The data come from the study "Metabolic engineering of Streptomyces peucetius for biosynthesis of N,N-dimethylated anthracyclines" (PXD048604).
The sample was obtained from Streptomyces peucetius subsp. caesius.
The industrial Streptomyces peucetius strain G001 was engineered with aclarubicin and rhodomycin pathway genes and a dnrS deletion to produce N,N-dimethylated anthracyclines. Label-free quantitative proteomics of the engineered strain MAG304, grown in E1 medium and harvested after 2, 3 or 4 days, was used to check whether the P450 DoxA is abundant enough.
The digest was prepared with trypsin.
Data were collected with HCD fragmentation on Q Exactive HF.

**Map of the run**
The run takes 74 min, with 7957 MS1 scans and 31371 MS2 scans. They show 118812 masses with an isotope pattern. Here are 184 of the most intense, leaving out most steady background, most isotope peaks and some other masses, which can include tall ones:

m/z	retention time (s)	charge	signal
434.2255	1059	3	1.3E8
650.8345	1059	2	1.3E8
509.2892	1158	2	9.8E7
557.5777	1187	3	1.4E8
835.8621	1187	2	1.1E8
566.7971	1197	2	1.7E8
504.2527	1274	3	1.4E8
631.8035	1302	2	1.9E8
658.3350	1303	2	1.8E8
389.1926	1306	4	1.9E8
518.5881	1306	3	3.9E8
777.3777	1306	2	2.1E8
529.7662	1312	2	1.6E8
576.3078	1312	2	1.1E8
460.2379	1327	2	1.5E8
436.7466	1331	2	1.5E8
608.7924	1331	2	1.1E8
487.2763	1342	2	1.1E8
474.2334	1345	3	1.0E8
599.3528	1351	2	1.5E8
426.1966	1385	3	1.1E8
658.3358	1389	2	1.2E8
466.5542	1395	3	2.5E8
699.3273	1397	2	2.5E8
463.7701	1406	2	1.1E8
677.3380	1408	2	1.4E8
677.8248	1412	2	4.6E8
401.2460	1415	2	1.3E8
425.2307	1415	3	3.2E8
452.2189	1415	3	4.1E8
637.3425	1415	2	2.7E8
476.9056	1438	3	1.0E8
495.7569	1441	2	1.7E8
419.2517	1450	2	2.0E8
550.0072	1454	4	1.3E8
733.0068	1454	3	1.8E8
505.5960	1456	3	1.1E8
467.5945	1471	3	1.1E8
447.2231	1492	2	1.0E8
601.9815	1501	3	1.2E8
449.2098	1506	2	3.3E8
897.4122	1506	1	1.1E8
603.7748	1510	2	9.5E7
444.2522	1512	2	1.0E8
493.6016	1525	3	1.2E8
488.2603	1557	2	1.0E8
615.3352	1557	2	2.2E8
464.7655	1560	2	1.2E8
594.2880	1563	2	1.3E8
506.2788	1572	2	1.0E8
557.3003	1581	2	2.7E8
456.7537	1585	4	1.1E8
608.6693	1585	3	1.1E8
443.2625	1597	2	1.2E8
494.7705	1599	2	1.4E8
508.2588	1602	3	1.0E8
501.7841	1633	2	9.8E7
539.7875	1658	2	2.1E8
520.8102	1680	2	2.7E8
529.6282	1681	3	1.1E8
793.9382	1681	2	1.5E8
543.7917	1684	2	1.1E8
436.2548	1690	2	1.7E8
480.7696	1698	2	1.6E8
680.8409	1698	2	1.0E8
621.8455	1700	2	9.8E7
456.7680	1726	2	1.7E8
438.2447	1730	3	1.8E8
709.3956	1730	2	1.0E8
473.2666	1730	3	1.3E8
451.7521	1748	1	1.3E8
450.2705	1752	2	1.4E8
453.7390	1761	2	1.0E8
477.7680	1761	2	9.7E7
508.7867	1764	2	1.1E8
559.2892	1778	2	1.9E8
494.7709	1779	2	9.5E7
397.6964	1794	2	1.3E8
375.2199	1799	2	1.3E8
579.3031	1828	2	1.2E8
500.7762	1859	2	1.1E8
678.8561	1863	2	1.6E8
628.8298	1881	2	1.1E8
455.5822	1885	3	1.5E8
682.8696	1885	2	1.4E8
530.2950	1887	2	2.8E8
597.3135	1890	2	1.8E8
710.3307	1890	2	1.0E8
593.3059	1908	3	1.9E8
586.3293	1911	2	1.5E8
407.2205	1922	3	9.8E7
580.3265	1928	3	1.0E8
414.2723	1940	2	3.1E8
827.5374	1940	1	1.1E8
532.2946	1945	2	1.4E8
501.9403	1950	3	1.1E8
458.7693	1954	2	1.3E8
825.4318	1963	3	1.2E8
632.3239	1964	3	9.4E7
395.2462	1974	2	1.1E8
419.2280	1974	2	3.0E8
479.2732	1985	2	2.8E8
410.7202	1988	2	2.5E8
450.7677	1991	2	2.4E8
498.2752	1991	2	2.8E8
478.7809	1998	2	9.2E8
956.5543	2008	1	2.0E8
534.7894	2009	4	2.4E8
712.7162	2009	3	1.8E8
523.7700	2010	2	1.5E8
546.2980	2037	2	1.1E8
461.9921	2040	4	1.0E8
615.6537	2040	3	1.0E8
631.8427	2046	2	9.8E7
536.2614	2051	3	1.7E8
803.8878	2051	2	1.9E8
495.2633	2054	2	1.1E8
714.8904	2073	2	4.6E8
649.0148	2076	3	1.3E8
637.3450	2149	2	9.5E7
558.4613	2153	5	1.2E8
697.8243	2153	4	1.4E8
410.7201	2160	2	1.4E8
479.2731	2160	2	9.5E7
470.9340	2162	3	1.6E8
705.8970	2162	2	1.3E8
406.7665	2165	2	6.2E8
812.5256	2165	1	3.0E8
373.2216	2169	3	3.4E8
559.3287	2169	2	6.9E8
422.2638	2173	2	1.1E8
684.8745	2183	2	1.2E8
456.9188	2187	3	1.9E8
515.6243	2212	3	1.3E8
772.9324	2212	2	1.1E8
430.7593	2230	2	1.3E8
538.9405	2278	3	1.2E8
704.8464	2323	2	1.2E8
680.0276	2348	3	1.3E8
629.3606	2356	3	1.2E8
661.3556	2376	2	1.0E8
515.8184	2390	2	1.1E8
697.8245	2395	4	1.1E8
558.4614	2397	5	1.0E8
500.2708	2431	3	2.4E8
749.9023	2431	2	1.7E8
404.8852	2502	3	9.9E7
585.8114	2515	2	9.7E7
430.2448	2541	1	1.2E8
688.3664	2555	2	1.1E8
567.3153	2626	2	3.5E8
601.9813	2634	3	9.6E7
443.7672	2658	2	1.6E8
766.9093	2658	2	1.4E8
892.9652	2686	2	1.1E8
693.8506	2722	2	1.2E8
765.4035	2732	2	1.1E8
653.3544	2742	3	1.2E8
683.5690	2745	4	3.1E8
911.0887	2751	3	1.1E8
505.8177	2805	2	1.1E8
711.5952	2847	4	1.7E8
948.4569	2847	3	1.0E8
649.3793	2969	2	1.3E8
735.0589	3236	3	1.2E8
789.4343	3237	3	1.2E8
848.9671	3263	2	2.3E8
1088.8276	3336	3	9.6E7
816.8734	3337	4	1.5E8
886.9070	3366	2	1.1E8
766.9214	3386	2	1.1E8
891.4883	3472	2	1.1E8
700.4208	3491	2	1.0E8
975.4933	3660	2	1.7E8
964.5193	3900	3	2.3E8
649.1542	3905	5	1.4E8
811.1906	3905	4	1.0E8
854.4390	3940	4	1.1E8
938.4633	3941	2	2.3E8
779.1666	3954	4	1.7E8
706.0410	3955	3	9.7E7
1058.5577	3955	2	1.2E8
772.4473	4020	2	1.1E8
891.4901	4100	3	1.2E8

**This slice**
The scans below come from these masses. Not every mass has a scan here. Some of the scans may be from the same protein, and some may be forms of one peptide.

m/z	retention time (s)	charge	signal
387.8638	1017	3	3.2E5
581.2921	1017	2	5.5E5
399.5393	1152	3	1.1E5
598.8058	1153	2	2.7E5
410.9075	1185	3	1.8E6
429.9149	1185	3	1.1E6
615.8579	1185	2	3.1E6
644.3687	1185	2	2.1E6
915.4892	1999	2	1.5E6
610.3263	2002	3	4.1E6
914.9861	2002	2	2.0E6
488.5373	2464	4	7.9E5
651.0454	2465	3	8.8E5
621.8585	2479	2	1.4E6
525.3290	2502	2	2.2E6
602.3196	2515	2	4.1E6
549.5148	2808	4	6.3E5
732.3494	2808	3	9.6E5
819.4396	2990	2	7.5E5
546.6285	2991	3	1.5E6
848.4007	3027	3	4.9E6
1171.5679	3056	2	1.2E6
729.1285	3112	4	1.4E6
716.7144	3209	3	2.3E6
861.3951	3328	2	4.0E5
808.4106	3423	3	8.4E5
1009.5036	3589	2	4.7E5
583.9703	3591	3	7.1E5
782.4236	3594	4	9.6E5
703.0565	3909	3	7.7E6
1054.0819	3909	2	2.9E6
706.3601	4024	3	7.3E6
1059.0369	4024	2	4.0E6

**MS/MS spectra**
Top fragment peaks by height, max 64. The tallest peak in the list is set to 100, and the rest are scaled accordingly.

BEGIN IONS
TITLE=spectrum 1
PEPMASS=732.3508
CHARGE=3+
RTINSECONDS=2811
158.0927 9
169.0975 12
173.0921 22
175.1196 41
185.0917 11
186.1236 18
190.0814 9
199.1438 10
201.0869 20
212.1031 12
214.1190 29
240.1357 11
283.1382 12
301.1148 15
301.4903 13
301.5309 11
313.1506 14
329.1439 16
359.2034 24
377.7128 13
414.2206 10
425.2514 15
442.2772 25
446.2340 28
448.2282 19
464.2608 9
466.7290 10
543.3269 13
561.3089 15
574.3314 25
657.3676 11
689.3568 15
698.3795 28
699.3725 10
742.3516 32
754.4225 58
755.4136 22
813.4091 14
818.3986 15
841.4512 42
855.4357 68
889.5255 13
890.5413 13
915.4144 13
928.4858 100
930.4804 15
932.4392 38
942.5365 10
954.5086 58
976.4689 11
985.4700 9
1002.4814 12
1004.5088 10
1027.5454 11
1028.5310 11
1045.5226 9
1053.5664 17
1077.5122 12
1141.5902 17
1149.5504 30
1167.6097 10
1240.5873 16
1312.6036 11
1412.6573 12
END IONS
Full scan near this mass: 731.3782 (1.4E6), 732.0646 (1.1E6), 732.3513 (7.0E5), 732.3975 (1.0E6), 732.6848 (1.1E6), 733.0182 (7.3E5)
Proposed peptide: AEQLGFHTAYTYDHLSWR
Probability correct: 99%
Source protein: LLM class flavin-dependent oxidoreductase (OGH68_18330, A0ABY6IBB3)
Ions assigned: 158.0927 [y1-NH3], 173.0921 [a2], 175.1196 [y1], 201.0869 [b2], 329.1439 [b3], 448.2282 [y3], 561.3089 [y4], 698.3795 [y5], 813.4091 [y6], 976.4689 [y7], 1077.5122 [y8], 1240.5873 [y9], 1412.6573 [y11]
Looks chimeric with: LAAHADYLVVNVSSPNTPGLR (3+), giving 442.2772 [y4], 464.2608 [b5], 543.3269 [y5], 657.3676 [y6], 742.3516 [b7], 754.4225 [y7], 841.4512 [y8], 855.4357 [b8], 928.4858 [y9], 954.5086 [b9], 1053.5664 [b10], 1141.5902 [y11], 1167.6097 [b11]

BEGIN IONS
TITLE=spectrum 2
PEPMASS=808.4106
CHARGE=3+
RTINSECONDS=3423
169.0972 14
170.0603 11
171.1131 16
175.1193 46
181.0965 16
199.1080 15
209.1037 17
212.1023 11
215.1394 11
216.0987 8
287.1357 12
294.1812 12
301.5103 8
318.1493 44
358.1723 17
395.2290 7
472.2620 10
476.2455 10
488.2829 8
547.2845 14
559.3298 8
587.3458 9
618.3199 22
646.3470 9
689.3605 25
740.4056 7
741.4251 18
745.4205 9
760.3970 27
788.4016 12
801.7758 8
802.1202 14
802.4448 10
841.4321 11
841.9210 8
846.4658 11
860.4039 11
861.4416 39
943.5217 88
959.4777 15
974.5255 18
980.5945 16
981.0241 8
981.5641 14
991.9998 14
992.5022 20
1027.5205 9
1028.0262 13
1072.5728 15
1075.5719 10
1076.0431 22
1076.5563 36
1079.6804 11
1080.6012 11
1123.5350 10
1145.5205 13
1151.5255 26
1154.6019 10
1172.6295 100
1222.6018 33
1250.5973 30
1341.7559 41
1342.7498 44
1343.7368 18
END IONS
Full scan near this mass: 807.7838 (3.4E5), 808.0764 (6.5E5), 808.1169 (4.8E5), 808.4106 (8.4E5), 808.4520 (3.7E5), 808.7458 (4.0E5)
Proposed peptide: TFRDGPWYGAVPTLTAAAAATER at M+1
Probability correct: 99%
Source protein: LLM class flavin-dependent oxidoreductase (OGH68_18330, A0ABY6IBB3)
Ions assigned: 175.1193 [y1], 287.1357 [y2-NH3], 476.2455 [y4], 547.2845 [y5], 618.3199 [y6], 689.3605 [y7], 760.3970 [y8], 860.4039 [b7], 861.4416 [y9], 974.5255 [y10], 1075.5719 [y11], 1123.5350 [a10], 1151.5255 [b10], 1172.6295 [y12], 1222.6018 [a11], 1250.5973 [b11]

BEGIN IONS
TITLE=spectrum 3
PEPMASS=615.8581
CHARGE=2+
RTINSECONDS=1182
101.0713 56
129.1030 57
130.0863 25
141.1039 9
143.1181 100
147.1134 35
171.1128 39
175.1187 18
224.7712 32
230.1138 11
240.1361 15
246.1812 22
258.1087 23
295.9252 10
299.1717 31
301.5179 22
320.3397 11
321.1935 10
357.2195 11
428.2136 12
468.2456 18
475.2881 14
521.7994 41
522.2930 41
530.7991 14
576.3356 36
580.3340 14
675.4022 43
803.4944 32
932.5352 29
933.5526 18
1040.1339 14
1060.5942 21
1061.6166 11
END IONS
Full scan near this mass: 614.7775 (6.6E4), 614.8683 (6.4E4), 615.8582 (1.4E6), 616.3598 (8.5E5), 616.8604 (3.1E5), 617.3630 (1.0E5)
Proposed peptide: AVQEKVTTQVK
Probability correct: 99%
Ions assigned: 101.0713 [imm Q], 129.1030 [y1-H2O], 130.0863 [y1-NH3], 143.1181 [a2], 147.1134 [y1], 171.1128 [b2], 230.1138 [internal TQ], 246.1812 [y2], 258.1087 [internal QE], 299.1717 [b3], 428.2136 [b4], 475.2881 [y4], 521.7994 [y9-H2O 2+], 522.2930 [y9-NH3 2+], 530.7991 [y9 2+], 576.3356 [y5], 580.3340 [y10 2+], 675.4022 [y6], 803.4944 [y7], 932.5352 [y8], 1060.5942 [y9]

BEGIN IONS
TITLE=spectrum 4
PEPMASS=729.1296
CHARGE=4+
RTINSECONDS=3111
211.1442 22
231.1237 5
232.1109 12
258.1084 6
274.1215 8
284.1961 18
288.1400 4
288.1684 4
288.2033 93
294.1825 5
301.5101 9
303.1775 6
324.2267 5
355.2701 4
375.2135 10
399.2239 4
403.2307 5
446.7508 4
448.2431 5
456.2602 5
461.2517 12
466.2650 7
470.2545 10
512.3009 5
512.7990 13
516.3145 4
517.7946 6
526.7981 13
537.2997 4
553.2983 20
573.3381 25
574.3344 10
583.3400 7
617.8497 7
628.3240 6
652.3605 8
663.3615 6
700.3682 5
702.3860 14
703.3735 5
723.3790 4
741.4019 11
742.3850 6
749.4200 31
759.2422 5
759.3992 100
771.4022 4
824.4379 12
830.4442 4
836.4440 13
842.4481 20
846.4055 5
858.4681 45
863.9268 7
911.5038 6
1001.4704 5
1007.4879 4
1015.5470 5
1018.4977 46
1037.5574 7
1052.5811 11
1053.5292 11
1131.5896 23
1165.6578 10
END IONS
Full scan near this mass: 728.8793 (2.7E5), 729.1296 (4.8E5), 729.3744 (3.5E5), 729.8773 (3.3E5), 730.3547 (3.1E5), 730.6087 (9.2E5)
Proposed peptide: LGLVEDKPYKIFGAQAEGC[Carbamidomethyl]SPVSTAFK at M+1
Probability correct: 90%
Ions assigned: 284.1961 [b3], 294.1825 [y2], 375.2135 [y7 2+], 466.2650 [y4], 512.3009 [b5], 553.2983 [y5], 652.3605 [y6], 749.4200 [y7], 830.4442 [b15 2+], 836.4440 [y8], 1015.5470 [b9]

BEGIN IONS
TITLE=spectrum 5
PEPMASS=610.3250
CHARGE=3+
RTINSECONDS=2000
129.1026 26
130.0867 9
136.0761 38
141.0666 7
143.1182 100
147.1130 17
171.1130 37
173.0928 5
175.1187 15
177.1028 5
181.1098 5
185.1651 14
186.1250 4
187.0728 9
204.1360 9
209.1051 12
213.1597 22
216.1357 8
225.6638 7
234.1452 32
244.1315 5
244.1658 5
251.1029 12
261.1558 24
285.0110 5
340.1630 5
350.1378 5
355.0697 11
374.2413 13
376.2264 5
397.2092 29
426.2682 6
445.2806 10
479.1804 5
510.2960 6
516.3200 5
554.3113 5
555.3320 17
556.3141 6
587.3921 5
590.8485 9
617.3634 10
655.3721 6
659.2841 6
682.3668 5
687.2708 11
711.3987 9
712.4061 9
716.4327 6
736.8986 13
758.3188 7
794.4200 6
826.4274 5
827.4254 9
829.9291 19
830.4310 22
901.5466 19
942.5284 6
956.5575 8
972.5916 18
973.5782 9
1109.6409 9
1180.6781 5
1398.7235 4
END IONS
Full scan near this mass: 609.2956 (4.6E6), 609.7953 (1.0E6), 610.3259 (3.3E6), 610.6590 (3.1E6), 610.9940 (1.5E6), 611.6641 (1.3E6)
Proposed peptide: AVADYEAHAGKVTAALGGK
Probability correct: 99%
Ions assigned: 129.1026 [y1-H2O], 130.0867 [y1-NH3], 136.0761 [imm Y], 143.1182 [a2], 147.1130 [y1], 171.1130 [b2], 173.0928 [internal TA], 181.1098 [internal AH-CO], 186.1250 [y2-H2O], 187.0728 [internal AD], 204.1360 [y2], 209.1051 [internal AH], 244.1315 [y3-NH3], 261.1558 [y3], 350.1378 [internal ADY], 374.2413 [y4], 445.2806 [y5], 479.1804 [internal ADYE], 516.3200 [y6], 555.3320 [y12 2+], 590.8485 [y13 2+], 617.3634 [y7], 655.3721 [y14 2+], 716.4327 [y8], 736.8986 [y15 2+], 794.4200 [y16 2+], 829.9291 [y17 2+], 830.4310 [y17 2+ isotope], 901.5466 [y10], 972.5916 [y11], 1109.6409 [y12], 1180.6781 [y13]

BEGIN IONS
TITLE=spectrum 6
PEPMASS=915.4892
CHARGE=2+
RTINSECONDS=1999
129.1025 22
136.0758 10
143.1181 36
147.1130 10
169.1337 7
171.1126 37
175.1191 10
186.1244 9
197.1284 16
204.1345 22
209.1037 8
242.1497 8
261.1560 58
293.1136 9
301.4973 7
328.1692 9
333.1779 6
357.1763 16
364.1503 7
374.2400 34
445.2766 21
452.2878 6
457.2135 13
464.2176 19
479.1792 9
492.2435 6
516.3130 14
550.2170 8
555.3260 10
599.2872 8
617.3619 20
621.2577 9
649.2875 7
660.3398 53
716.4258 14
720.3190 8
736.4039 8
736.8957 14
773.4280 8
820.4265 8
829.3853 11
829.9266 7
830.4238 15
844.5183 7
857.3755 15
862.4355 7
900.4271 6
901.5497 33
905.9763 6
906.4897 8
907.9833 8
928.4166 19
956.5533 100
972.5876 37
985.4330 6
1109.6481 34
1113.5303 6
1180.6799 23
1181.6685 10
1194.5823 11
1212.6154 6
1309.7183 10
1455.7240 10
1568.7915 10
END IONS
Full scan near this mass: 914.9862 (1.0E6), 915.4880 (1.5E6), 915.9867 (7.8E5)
Proposed peptide: AVADYEAHAGKVTAALGGK at M+1
Probability correct: 99%
Ions assigned: 129.1025 [y1-H2O], 136.0758 [imm Y], 143.1181 [a2], 147.1130 [y1], 171.1126 [b2], 186.1244 [y2-H2O], 204.1345 [y2], 209.1037 [internal AH], 242.1497 [b3], 261.1560 [y3], 293.1136 [internal YE], 357.1763 [b4], 364.1503 [internal YEA], 374.2400 [y4], 445.2766 [y5], 479.1792 [internal ADYE], 516.3130 [y6], 555.3260 [y12 2+], 617.3619 [y7], 649.2875 [b6], 716.4258 [y8], 720.3190 [b7], 736.8957 [y15 2+], 829.3853 [a8], 829.9266 [y17 2+], 830.4238 [y17 2+ isotope], 844.5183 [y9], 857.3755 [b8], 901.5497 [y10], 905.9763 [p-H2O 2+], 928.4166 [b9], 972.5876 [y11], 985.4330 [b10], 1109.6481 [y12], 1113.5303 [b11], 1180.6799 [y13], 1194.5823 [b12-H2O], 1309.7183 [y14], 1455.7240 [b15], 1568.7915 [b16]

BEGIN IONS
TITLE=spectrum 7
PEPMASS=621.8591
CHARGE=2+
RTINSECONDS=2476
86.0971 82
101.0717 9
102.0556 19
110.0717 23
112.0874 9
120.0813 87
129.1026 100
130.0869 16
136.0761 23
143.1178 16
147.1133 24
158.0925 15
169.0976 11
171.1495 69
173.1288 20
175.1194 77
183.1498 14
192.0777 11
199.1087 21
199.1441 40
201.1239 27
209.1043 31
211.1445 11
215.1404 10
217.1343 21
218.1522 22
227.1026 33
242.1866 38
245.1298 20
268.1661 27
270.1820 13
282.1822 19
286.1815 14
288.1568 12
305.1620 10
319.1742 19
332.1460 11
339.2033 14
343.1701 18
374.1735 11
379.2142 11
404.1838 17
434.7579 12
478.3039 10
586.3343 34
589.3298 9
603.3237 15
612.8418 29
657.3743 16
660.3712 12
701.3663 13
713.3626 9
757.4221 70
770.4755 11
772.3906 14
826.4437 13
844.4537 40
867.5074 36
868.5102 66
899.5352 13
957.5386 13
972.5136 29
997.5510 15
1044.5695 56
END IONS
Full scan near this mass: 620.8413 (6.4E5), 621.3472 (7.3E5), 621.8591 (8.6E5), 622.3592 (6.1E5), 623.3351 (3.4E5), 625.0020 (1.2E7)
Proposed peptide: VVSLSPAATLER
Probability correct: 99%
Source protein: Exodeoxyribonuclease 7 large subunit (xseA, A0ABY6IIS8)
Ions assigned: 86.0971 [imm L/I], 102.0556 [imm E], 112.0874 [imm R-NH3], 158.0925 [y1-NH3], 171.1495 [a2], 175.1194 [y1], 199.1441 [b2], 268.1661 [b3-H2O], 288.1568 [internal SLS], 379.2142 [y7 2+], 589.3298 [y5], 660.3712 [y6], 757.4221 [y7], 826.4437 [y8-H2O], 844.4537 [y8], 957.5386 [y9], 1044.5695 [y10]

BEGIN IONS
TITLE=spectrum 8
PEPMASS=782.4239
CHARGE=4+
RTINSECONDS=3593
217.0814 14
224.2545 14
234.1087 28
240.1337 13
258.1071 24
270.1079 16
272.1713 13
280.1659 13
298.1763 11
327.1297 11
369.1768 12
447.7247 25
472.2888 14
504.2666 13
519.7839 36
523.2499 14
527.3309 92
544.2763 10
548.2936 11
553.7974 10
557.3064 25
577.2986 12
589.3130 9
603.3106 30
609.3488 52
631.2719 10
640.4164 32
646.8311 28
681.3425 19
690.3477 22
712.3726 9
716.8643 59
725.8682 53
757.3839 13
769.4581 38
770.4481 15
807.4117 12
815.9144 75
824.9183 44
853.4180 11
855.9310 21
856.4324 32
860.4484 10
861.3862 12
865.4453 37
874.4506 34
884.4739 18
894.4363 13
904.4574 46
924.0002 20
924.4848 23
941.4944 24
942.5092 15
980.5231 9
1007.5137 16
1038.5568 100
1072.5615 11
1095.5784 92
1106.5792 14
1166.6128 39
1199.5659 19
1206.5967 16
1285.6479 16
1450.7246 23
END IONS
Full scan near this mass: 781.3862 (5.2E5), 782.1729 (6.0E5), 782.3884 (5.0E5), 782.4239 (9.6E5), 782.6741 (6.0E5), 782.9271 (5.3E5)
Proposed peptide: TGERELAHIVADSAPTVVLAGPGDELPAALR at M+1
Probability correct: 99%
Ions assigned: 240.1337 [internal PAA], 270.1079 [b3-H2O], 280.1659 [internal PTV-H2O], 298.1763 [internal PTV], 327.1297 [internal GPGD], 447.7247 [b8 2+], 504.2666 [b9 2+], 519.7839 [y10 2+], 527.3309 [y5], 548.2936 [y11 2+], 553.7974 [b10 2+], 589.3130 [b11 2+], 640.4164 [y6], 646.8311 [b12 2+], 681.3425 [b13-H2O 2+], 690.3477 [b13 2+], 716.8643 [b14-H2O 2+], 725.8682 [b14 2+], 757.3839 [b7], 769.4581 [y7], 815.9144 [b16-H2O 2+], 824.9183 [b16 2+], 865.4453 [b17-H2O 2+], 874.4506 [b17 2+], 884.4739 [y8], 894.4363 [b8], 924.0002 [b18 2+], 924.4848 [y9-NH3], 941.4944 [y9], 980.5231 [b19 2+], 1007.5137 [b9], 1038.5568 [y10], 1095.5784 [y11], 1106.5792 [b10], 1166.6128 [y12], 1450.7246 [b14]

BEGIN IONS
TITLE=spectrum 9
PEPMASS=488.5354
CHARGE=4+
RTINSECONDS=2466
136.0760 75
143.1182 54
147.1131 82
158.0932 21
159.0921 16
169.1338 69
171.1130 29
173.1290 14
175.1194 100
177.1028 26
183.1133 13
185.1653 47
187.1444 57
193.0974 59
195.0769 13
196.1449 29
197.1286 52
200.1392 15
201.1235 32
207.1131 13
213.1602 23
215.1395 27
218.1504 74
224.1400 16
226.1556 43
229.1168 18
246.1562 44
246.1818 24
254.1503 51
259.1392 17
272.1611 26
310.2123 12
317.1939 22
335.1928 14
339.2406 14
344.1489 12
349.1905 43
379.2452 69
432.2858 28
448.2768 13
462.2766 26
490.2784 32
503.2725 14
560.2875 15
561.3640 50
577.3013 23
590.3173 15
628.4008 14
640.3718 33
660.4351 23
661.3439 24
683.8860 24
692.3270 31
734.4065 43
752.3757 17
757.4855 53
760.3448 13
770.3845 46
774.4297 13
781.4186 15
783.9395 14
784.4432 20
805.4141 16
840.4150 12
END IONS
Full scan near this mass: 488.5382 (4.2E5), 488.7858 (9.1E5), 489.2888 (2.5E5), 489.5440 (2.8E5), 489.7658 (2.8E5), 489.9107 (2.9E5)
Proposed peptide: LGTLVTSPNFRHPVTLAK
Probability correct: 99%
Source protein: LLM class flavin-dependent oxidoreductase (OGH68_18330, A0ABY6IBB3)
Ions assigned: 143.1182 [a2], 147.1131 [y1], 171.1130 [b2], 200.1392 [y2-H2O], 201.1235 [y2-NH3], 218.1504 [y2], 254.1503 [b3-H2O], 272.1611 [b3], 432.2858 [y4], 628.4008 [y6], 640.3718 [y11 2+], 683.8860 [y12 2+], 734.4065 [y13 2+], 783.9395 [y14 2+], 784.4432 [y14 2+ isotope]

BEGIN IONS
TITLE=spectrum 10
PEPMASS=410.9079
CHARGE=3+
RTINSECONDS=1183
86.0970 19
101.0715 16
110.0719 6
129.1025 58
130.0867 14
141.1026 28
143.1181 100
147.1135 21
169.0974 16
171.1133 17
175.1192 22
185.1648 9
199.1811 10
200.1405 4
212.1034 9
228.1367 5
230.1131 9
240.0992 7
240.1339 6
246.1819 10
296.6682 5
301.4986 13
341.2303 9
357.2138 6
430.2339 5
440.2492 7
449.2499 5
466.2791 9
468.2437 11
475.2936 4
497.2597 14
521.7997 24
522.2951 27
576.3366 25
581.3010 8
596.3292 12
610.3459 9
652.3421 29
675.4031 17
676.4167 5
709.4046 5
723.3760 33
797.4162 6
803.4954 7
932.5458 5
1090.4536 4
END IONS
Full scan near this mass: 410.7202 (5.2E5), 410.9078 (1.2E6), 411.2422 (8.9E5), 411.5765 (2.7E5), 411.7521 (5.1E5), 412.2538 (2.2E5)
Same neutral mass as scan 3, in a different charge state and at about the same time. Recurring here: that scan's b2, y1, y2, y4, y5, y6, y7 and y8.
Proposed peptide: AVQEKVTTQVK
Probability correct: 99%
Ions assigned: 101.0715 [imm Q], 129.1025 [y1-H2O], 130.0867 [y1-NH3], 143.1181 [a2], 147.1135 [y1], 171.1133 [b2], 200.1405 [internal VQ-CO], 212.1034 [internal TQ-H2O], 228.1367 [internal VQ], 230.1131 [internal TQ], 246.1819 [y2], 357.2138 [y3-NH3], 430.2339 [internal VTTQ], 475.2936 [y4], 521.7997 [y9-H2O 2+], 522.2951 [y9-NH3 2+], 576.3366 [y5], 675.4031 [y6], 803.4954 [y7], 932.5458 [y8]

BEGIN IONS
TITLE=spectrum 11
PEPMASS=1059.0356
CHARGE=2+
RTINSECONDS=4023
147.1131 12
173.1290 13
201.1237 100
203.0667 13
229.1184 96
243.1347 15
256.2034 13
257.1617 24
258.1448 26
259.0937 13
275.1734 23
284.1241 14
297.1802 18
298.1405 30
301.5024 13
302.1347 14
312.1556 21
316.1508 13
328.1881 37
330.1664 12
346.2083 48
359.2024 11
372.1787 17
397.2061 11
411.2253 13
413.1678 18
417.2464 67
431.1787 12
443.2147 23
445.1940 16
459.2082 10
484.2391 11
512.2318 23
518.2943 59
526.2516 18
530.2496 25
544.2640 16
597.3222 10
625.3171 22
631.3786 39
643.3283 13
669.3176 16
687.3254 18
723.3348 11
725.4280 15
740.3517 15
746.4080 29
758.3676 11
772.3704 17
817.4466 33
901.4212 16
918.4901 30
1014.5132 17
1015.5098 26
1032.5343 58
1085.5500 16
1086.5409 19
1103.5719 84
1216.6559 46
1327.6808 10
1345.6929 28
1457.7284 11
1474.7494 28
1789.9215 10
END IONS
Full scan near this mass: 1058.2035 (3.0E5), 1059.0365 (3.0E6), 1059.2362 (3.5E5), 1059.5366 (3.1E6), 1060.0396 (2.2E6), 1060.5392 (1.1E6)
Proposed peptide: DLVDSLEELANTADLTAAQK
Probability correct: 99%
Ions assigned: 147.1131 [y1], 201.1237 [a2], 203.0667 [internal DS], 229.1184 [b2], 243.1347 [internal LE], 257.1617 [y2-H2O], 258.1448 [y2-NH3], 259.0937 [internal EE], 275.1734 [y2], 284.1241 [internal VDS-H2O], 298.1405 [internal DSL-H2O], 302.1347 [internal VDS], 312.1556 [internal SLE-H2O], 316.1508 [internal DSL], 328.1881 [b3], 330.1664 [internal SLE], 346.2083 [y3], 372.1787 [internal LEE], 417.2464 [y4], 443.2147 [b4], 445.1940 [internal DSLE], 459.2082 [internal SLEE], 512.2318 [b5-H2O], 518.2943 [y5], 530.2496 [b5], 625.3171 [b6-H2O], 631.3786 [y6], 643.3283 [b6], 746.4080 [y7], 772.3704 [b7], 817.4466 [y8], 901.4212 [b8], 918.4901 [y9], 1014.5132 [b9], 1015.5098 [y10-NH3], 1032.5343 [y10], 1085.5500 [b10], 1086.5409 [y11-NH3], 1103.5719 [y11], 1216.6559 [y12], 1327.6808 [y13-H2O], 1345.6929 [y13], 1457.7284 [y14-NH3], 1474.7494 [y14]

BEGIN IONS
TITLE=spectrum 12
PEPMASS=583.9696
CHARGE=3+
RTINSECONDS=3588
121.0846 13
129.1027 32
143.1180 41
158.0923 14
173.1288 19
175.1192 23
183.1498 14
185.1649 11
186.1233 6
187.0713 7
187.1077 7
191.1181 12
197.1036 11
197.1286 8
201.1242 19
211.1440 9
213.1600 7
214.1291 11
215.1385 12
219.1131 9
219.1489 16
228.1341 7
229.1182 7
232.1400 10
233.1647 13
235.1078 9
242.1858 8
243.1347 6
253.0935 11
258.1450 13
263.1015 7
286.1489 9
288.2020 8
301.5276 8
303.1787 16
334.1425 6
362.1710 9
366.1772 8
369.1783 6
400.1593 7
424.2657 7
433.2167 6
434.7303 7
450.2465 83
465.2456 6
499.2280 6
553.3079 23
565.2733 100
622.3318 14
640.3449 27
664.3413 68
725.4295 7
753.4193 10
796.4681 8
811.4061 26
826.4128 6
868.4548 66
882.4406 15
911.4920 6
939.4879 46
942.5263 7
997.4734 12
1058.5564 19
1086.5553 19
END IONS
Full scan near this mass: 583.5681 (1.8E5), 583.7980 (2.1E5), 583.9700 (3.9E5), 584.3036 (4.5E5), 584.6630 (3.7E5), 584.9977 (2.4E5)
Proposed peptide: GRPLESLDAFVDFAGR
Probability correct: 70%
Alternatives: GRPIESLDAFVDFAGR (confidence 25%)
Leucine and isoleucine cannot be told apart here.
Source protein: LLM class flavin-dependent oxidoreductase (OGH68_18330, A0ABY6IBB3)
Ions assigned (first sequence): 158.0923 [y1-NH3], 173.1288 [internal SL-CO], 175.1192 [y1], 183.1498 [internal PL-CO], 187.0713 [internal DA], 191.1181 [internal AF-CO], 197.1036 [b2-NH3], 201.1242 [internal SL], 211.1440 [internal PL], 214.1291 [b2], 215.1385 [internal LE-CO], 219.1131 [internal AF], 229.1182 [internal LD], 232.1400 [y2], 235.1078 [internal DF-CO], 243.1347 [internal LE], 263.1015 [internal DF], 286.1489 [y3-NH3], 303.1787 [y3], 362.1710 [internal FVD], 424.2657 [b4], 433.2167 [y4-NH3], 434.7303 [b8 2+], 450.2465 [y4], 553.3079 [b5], 565.2733 [y5], 622.3318 [b6-H2O], 640.3449 [b6], 664.3413 [y6], 725.4295 [a7], 753.4193 [b7], 811.4061 [y7], 868.4548 [b8], 882.4406 [y8], 911.4920 [a9], 939.4879 [b9], 997.4734 [y9], 1058.5564 [a10], 1086.5553 [b10]

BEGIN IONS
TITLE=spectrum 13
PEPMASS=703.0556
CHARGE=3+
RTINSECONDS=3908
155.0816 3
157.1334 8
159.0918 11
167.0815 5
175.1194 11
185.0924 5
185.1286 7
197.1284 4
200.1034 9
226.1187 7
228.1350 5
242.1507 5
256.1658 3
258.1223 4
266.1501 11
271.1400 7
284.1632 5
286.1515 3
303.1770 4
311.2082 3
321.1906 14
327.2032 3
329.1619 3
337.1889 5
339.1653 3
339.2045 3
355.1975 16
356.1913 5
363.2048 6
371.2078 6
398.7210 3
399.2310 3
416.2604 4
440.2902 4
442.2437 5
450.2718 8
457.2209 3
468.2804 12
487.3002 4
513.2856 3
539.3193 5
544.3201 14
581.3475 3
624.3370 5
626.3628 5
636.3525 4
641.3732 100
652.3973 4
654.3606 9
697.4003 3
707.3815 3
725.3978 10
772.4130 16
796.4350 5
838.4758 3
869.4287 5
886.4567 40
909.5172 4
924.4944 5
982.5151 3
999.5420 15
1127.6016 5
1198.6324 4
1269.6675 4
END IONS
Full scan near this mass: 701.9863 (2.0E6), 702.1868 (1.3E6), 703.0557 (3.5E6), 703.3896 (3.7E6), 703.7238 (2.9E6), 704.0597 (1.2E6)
Proposed peptide: LAPSVALWAAQINMPGALQR
Probability correct: 99%
Ions assigned: 155.0816 [internal PG], 157.1334 [a2], 159.0918 [imm W], 167.0815 [internal PS-H2O], 175.1194 [y1], 185.0924 [internal PS], 185.1286 [b2], 200.1034 [internal AQ], 226.1187 [internal PGA], 228.1350 [internal IN], 242.1507 [internal QI], 258.1223 [internal WA], 271.1400 [internal AAQ], 286.1515 [y2-NH3], 303.1770 [y2], 321.1906 [y6 2+], 329.1619 [internal WAA], 339.2045 [internal PGAL], 355.1975 [internal APSV], 356.1913 [internal QIN], 371.2078 [internal ALW], 399.2310 [y3-NH3], 416.2604 [y3], 440.2902 [a5], 442.2437 [internal ALWA], 450.2718 [b5-H2O], 457.2209 [internal WAAQ], 468.2804 [b5], 487.3002 [y4], 539.3193 [b6], 544.3201 [y5], 624.3370 [y6-NH3], 641.3732 [y6], 652.3973 [b7], 654.3606 [internal PSVALW], 772.4130 [y7], 838.4758 [b8], 869.4287 [y8-NH3], 886.4567 [y8], 909.5172 [b9], 982.5151 [y9-NH3], 999.5420 [y9], 1127.6016 [y10], 1198.6324 [y11], 1269.6675 [y12]

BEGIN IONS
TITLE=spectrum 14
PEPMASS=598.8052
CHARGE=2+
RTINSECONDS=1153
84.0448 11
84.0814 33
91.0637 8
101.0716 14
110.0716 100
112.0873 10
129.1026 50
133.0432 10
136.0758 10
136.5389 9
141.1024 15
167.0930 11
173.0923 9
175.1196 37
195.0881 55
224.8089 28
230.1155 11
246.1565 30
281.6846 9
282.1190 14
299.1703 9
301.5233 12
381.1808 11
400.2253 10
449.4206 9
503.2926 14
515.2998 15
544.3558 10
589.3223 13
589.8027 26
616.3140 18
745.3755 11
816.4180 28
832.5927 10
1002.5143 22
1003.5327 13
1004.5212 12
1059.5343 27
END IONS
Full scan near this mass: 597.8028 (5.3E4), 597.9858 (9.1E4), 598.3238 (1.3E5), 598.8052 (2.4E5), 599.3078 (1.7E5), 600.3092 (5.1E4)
Proposed peptide: HGSVAETPGVSR
Probability correct: 99%
Ions assigned: 84.0448 [imm E-H2O], 110.0716 [imm H], 112.0873 [imm R-NH3], 167.0930 [a2], 175.1196 [y1], 195.0881 [b2], 282.1190 [b3], 381.1808 [b4], 400.2253 [y4-H2O], 515.2998 [y5], 589.8027 [p-H2O 2+], 745.3755 [y7], 816.4180 [y8], 1002.5143 [y10], 1059.5343 [y11]

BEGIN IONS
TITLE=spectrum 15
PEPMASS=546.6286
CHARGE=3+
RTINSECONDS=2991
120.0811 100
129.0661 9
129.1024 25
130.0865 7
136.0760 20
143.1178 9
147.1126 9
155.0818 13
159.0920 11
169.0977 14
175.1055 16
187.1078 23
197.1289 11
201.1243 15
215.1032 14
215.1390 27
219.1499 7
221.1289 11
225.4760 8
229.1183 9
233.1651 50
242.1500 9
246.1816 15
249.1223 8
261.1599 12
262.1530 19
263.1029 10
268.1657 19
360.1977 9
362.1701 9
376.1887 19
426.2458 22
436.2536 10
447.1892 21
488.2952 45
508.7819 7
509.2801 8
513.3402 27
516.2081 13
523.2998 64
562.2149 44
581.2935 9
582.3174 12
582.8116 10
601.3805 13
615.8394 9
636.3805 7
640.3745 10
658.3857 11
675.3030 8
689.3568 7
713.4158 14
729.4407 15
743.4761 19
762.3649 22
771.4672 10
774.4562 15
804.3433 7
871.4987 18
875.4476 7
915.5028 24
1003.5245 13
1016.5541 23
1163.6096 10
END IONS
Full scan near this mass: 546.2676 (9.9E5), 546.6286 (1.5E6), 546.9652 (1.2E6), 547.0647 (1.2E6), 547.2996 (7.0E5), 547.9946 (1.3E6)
Proposed peptide: LFDVFTGEQIGAGRK
Probability correct: 99%
Ions assigned: 120.0811 [imm F], 129.1024 [y1-H2O], 130.0865 [y1-NH3], 147.1126 [y1], 233.1651 [a2], 242.1500 [internal IGA], 261.1599 [b2], 362.1701 [internal FDV], 376.1887 [b3], 488.2952 [y5], 508.7819 [y10 2+], 509.2801 [y10 2+ isotope], 582.3174 [y11 2+], 601.3805 [y6], 689.3568 [y13 2+], 729.4407 [y7], 915.5028 [y9], 1016.5541 [y10], 1163.6096 [y11]
Looks chimeric with: KLDFEEIQIPPGPR (3+), giving 426.2458 [y4], 523.2998 [y5], 636.3805 [y6], 762.3649 [b6], 875.4476 [b7]

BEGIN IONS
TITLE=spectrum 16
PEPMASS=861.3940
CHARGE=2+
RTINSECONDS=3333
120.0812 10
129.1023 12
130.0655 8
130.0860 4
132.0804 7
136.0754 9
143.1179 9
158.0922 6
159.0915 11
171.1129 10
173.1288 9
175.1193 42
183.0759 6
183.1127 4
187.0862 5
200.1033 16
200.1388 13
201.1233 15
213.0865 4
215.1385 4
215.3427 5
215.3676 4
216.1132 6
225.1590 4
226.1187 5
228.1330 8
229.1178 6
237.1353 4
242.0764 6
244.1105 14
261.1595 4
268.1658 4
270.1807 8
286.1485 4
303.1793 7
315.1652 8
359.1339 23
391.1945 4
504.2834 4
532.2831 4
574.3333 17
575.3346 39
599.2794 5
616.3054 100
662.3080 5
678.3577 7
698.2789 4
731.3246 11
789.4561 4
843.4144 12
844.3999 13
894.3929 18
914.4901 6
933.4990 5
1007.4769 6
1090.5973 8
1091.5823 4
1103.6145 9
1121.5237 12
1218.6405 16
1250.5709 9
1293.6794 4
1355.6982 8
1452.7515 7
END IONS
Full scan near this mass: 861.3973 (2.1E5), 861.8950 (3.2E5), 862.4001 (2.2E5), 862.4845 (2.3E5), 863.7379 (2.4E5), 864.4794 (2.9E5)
Proposed peptide: GWDLENLYDPQSER
Probability correct: 99%
Ions assigned: 136.0754 [imm Y], 158.0922 [y1-NH3], 159.0915 [imm W], 175.1193 [y1], 200.1388 [internal NL-CO], 201.1233 [internal DL-CO], 213.0865 [internal DP], 216.1132 [a2], 226.1187 [internal PQ], 228.1330 [internal NL], 229.1178 [internal DL], 244.1105 [b2], 286.1485 [y2-H2O], 359.1339 [b3], 391.1945 [y3], 599.2794 [y5-NH3], 616.3054 [y5], 698.2789 [b6-NH3], 731.3246 [y6], 894.3929 [y7], 1007.4769 [y8], 1121.5237 [y9], 1250.5709 [y10]

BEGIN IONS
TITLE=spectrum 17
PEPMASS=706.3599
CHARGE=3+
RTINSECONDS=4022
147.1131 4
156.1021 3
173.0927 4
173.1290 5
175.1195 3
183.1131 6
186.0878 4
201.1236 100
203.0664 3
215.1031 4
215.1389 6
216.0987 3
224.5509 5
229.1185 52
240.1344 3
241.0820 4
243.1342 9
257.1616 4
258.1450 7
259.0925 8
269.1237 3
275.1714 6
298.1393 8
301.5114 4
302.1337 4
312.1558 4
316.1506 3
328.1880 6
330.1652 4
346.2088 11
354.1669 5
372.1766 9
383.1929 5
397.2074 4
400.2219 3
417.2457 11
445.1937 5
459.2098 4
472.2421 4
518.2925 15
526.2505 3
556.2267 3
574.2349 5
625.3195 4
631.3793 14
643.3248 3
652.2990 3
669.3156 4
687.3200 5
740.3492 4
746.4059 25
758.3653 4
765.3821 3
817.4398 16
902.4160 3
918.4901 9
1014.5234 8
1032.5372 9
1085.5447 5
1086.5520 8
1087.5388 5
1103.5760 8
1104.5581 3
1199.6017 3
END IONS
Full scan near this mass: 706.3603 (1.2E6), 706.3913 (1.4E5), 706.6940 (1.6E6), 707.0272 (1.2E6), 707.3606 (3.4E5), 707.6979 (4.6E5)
Same neutral mass as scan 11, at another charge and at about the same time. The peaks in common include scan 11's y4, y5, y6, y7, y8, y9, y10 and y11.
Proposed peptide: DLVDSLEELANTADLTAAQK
Probability correct: 99%
Ions assigned: 147.1131 [y1], 173.0927 [internal TA], 186.0878 [internal AN], 201.1236 [a2], 203.0664 [internal DS], 215.1031 [internal VD], 215.1389 [internal LT], 216.0987 [internal NT], 229.1185 [b2], 241.0820 [internal EE-H2O], 243.1342 [internal LE], 257.1616 [y2-H2O], 258.1450 [y2-NH3], 259.0925 [internal EE], 275.1714 [y2], 298.1393 [internal DSL-H2O], 302.1337 [internal VDS], 312.1558 [internal SLE-H2O], 316.1506 [internal DSL], 328.1880 [b3], 330.1652 [internal SLE], 346.2088 [y3], 354.1669 [internal LEE-H2O], 372.1766 [internal LEE], 400.2219 [y4-NH3], 417.2457 [y4], 445.1937 [internal DSLE], 459.2098 [internal SLEE], 518.2925 [y5], 625.3195 [b6-H2O], 631.3793 [y6], 643.3248 [b6], 746.4059 [y7], 817.4398 [y8], 918.4901 [y9], 1014.5234 [y10-H2O], 1032.5372 [y10], 1085.5447 [b10], 1086.5520 [y11-NH3], 1103.5760 [y11]

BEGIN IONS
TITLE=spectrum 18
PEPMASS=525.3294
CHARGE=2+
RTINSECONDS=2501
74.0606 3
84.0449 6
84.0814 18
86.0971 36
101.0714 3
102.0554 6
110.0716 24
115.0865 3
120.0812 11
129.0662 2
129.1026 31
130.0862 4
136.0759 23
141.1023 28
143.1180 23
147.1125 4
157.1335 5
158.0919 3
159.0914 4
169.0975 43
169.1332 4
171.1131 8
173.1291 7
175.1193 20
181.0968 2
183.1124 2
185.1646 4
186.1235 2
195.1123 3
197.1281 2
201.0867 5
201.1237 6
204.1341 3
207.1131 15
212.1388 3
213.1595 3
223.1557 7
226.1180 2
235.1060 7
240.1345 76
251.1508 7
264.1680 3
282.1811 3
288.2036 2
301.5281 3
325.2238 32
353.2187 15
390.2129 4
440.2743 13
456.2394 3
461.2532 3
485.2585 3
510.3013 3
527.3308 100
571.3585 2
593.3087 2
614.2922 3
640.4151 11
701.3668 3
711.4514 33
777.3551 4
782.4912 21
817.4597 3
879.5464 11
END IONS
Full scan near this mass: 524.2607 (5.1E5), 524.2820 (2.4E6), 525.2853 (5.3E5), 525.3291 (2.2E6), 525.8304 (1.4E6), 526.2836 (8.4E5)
Proposed peptide: AVPAAIPAIAR
Probability correct: 99%
Ions assigned: 86.0971 [imm L/I], 143.1180 [a2], 158.0919 [y1-NH3], 171.1131 [b2], 175.1193 [y1], 240.1345 [internal PAA], 264.1680 [y5 2+], 282.1811 [internal AIP], 353.2187 [internal PAAI], 440.2743 [y9 2+], 510.3013 [y5-NH3], 527.3308 [y5], 640.4151 [y6], 711.4514 [y7], 782.4912 [y8], 879.5464 [y9]

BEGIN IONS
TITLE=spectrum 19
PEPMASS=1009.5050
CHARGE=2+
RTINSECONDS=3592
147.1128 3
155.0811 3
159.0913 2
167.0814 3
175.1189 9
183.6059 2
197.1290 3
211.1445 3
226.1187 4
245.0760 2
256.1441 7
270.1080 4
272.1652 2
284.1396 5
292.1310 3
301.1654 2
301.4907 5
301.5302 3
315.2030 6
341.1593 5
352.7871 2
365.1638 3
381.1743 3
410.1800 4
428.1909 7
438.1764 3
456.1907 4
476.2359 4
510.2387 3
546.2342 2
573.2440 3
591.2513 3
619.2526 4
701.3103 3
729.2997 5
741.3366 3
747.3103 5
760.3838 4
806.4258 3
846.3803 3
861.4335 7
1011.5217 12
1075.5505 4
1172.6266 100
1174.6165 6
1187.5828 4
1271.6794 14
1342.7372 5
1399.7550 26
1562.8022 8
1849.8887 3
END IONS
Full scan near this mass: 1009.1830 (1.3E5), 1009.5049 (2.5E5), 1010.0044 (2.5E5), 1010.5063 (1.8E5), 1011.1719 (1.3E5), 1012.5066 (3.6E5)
Proposed peptide: DGPWYGAVPTLTAAAAATER
Probability correct: 90%
Source protein: LLM class flavin-dependent oxidoreductase (OGH68_18330, A0ABY6IBB3)
Ions assigned: 155.0811 [internal GP], 159.0913 [imm W], 175.1189 [y1], 197.1290 [internal VP], 256.1441 [internal PW-CO], 270.1080 [b3], 284.1396 [internal PW], 292.1310 [internal YGA], 341.1593 [internal GPW], 428.1909 [a4], 438.1764 [b4-H2O], 456.1907 [b4], 619.2526 [b5], 729.2997 [b7-H2O], 747.3103 [b7], 760.3838 [y8], 846.3803 [b8], 861.4335 [y9], 1172.6266 [y12], 1271.6794 [y13], 1342.7372 [y14], 1399.7550 [y15], 1562.8022 [y16]

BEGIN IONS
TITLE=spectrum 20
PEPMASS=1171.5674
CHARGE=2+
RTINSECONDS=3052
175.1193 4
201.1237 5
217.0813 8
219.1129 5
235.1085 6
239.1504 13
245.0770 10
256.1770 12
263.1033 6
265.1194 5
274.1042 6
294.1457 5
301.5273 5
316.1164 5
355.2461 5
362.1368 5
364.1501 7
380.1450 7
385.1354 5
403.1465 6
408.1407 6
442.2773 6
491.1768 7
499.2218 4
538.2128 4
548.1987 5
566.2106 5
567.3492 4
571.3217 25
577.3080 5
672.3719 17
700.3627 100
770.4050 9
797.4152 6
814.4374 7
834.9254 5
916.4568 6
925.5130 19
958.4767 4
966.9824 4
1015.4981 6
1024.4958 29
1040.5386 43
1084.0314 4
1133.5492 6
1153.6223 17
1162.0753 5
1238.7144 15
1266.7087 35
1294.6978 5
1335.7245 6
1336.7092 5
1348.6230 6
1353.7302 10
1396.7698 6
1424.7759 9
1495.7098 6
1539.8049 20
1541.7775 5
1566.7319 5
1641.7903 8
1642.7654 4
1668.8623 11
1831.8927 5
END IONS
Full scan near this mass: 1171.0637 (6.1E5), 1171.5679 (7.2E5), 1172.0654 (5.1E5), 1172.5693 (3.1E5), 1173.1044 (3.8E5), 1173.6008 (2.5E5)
Proposed peptide: VRVSEEPKDLLSADEYTDFAG at M+1
Probability correct: 99%
Ions assigned: 201.1237 [internal LS], 217.0813 [internal SE], 219.1129 [internal FA], 235.1085 [internal DF-CO], 239.1504 [b2-NH3], 245.0770 [internal DE], 256.1770 [b2], 263.1033 [internal DF], 265.1194 [internal YT], 274.1042 [internal SAD], 294.1457 [y3], 316.1164 [internal ADE], 355.2461 [b3], 362.1368 [internal YTD-H2O], 364.1501 [internal TDF], 380.1450 [internal YTD], 403.1465 [internal SADE], 408.1407 [internal DEY], 442.2773 [b4], 567.3492 [internal PKDLL], 571.3217 [b5], 672.3719 [a6], 700.3627 [b6], 770.4050 [b14 2+], 797.4152 [b7], 834.9254 [b15 2+], 916.4568 [b16 2+], 925.5130 [b8], 958.4767 [b17-NH3 2+], 966.9824 [b17 2+], 1015.4981 [b18-H2O 2+], 1024.4958 [b18 2+], 1040.5386 [b9], 1133.5492 [b20 2+], 1153.6223 [b10], 1238.7144 [a11], 1266.7087 [b11], 1335.7245 [b12-H2O], 1336.7092 [b12-NH3], 1353.7302 [b12], 1424.7759 [b13], 1539.8049 [b14]

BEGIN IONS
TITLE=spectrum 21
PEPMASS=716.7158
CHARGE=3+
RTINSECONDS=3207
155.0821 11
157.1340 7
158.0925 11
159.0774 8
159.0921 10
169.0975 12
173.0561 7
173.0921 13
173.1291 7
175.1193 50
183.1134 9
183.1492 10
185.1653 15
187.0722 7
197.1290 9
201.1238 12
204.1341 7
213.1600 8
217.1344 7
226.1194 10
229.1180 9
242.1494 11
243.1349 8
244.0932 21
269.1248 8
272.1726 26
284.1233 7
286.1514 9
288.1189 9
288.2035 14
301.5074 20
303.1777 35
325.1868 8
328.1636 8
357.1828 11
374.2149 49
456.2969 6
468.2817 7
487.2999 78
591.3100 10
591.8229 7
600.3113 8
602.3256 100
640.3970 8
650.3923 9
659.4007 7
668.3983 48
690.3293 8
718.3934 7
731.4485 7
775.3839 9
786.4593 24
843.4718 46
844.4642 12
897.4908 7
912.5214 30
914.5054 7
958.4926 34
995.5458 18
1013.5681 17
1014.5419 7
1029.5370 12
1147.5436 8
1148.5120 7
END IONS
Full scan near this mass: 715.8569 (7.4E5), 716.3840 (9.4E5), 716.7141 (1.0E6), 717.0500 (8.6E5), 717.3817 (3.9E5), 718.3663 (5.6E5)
Proposed peptide: unidentified

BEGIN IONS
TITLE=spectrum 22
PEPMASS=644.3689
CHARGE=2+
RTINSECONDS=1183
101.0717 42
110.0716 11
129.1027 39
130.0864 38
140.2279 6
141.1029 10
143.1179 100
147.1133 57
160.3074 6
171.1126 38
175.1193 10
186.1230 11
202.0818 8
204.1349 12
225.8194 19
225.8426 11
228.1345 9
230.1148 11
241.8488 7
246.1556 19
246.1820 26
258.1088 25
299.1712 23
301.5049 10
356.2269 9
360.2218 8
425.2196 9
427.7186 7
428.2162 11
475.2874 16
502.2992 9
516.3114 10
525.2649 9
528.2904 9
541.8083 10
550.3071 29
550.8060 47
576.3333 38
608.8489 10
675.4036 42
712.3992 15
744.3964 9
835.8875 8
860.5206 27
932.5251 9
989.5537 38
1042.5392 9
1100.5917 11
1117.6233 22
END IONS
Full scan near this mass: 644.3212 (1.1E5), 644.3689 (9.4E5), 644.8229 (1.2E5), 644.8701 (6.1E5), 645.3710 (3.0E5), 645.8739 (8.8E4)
Against scan 10, this peptide measures about 57.02 Da heavier. Recurring here: that scan's b2, y1, y2, y4, y5 and y6. Shifted by that mass: scan 10's y7 to 860.5206, y8 to 989.5537.
Proposed peptide: AVQEK[Carbamidomethyl]VTTQVK
Probability correct: 90%
Ions assigned: 101.0717 [imm Q], 129.1027 [y1-H2O], 130.0864 [y1-NH3], 143.1179 [a2], 147.1133 [y1], 171.1126 [b2], 228.1345 [internal VQ], 230.1148 [internal TQ], 246.1820 [y2], 258.1088 [internal QE], 299.1712 [b3], 356.2269 [y3-H2O], 428.2162 [b4], 475.2874 [y4], 550.3071 [y9-H2O 2+], 550.8060 [y9-NH3 2+], 576.3333 [y5], 608.8489 [y10 2+], 675.4036 [y6], 712.3992 [b6], 860.5206 [y7], 989.5537 [y8], 1100.5917 [y9-NH3], 1117.6233 [y9]

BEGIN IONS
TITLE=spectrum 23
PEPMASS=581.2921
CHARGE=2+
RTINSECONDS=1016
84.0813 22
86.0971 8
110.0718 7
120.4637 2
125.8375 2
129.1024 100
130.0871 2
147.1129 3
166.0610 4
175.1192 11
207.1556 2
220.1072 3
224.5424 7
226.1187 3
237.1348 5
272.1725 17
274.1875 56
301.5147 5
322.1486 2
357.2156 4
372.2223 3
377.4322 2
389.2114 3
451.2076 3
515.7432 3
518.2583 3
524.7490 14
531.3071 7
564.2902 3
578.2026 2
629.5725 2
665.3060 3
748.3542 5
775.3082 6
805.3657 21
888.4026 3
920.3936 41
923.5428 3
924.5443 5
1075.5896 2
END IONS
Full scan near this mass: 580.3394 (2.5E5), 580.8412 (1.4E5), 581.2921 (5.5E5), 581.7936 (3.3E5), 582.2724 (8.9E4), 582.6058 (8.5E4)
Proposed peptide: IKDGTEEDVR
Probability correct: 99%
Ions assigned: 84.0813 [imm K-NH3], 86.0971 [imm L/I], 175.1192 [y1], 274.1875 [y2], 357.2156 [b3], 389.2114 [y3], 515.7432 [y9-H2O 2+], 518.2583 [y4], 524.7490 [y9 2+], 748.3542 [y6], 805.3657 [y7], 888.4026 [b8], 920.3936 [y8]

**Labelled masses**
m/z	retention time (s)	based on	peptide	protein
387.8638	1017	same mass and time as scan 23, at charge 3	IKDGTEEDVR	-
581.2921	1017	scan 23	IKDGTEEDVR	-
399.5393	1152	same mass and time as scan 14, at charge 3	HGSVAETPGVSR	-
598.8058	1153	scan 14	HGSVAETPGVSR	-
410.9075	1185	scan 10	AVQEKVTTQVK	-
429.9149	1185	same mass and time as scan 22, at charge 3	AVQEK[Carbamidomethyl]VTTQVK	-
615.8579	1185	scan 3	AVQEKVTTQVK	-
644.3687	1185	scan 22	AVQEK[Carbamidomethyl]VTTQVK	-
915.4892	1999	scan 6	AVADYEAHAGKVTAALGGK at M+1	-
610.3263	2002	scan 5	AVADYEAHAGKVTAALGGK	-
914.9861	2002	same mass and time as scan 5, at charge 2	AVADYEAHAGKVTAALGGK	-
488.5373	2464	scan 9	LGTLVTSPNFRHPVTLAK	LLM class flavin-dependent oxidoreductase (A0ABY6IBB3)
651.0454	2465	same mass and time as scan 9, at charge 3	LGTLVTSPNFRHPVTLAK	LLM class flavin-dependent oxidoreductase (A0ABY6IBB3)
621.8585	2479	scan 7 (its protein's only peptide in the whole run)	VVSLSPAATLER	xseA (rests on one peptide)
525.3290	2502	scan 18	AVPAAIPAIAR	-
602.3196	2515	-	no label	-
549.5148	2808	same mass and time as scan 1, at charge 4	AEQLGFHTAYTYDHLSWR	LLM class flavin-dependent oxidoreductase (A0ABY6IBB3)
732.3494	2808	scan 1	AEQLGFHTAYTYDHLSWR	LLM class flavin-dependent oxidoreductase (A0ABY6IBB3)
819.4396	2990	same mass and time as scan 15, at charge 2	LFDVFTGEQIGAGRK	-
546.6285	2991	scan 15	LFDVFTGEQIGAGRK	-
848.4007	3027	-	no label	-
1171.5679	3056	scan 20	VRVSEEPKDLLSADEYTDFAG at M+1	-
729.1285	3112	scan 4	LGLVEDKPYKIFGAQAEGC[Carbamidomethyl]SPVSTAFK at M+1	-
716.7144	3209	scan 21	no label	-
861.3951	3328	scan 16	GWDLENLYDPQSER	-
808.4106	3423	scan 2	TFRDGPWYGAVPTLTAAAAATER at M+1	LLM class flavin-dependent oxidoreductase (A0ABY6IBB3)
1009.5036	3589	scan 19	DGPWYGAVPTLTAAAAATER	LLM class flavin-dependent oxidoreductase (A0ABY6IBB3)
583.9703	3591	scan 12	GRPLESLDAFVDFAGR (I or L uncertain)	LLM class flavin-dependent oxidoreductase (A0ABY6IBB3)
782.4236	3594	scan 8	TGERELAHIVADSAPTVVLAGPGDELPAALR at M+1	-
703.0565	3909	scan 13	LAPSVALWAAQINMPGALQR	-
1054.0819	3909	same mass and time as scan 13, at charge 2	LAPSVALWAAQINMPGALQR	-
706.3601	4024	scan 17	DLVDSLEELANTADLTAAQK	-
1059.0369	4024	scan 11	DLVDSLEELANTADLTAAQK	-

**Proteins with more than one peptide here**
- Scans 1, 2, 9, 12 and 19: 5 peptides of LLM class flavin-dependent oxidoreductase (OGH68_18330, A0ABY6IBB3). These scans cover residues 24-64, 67-84 and 244-259 of its 299 residues.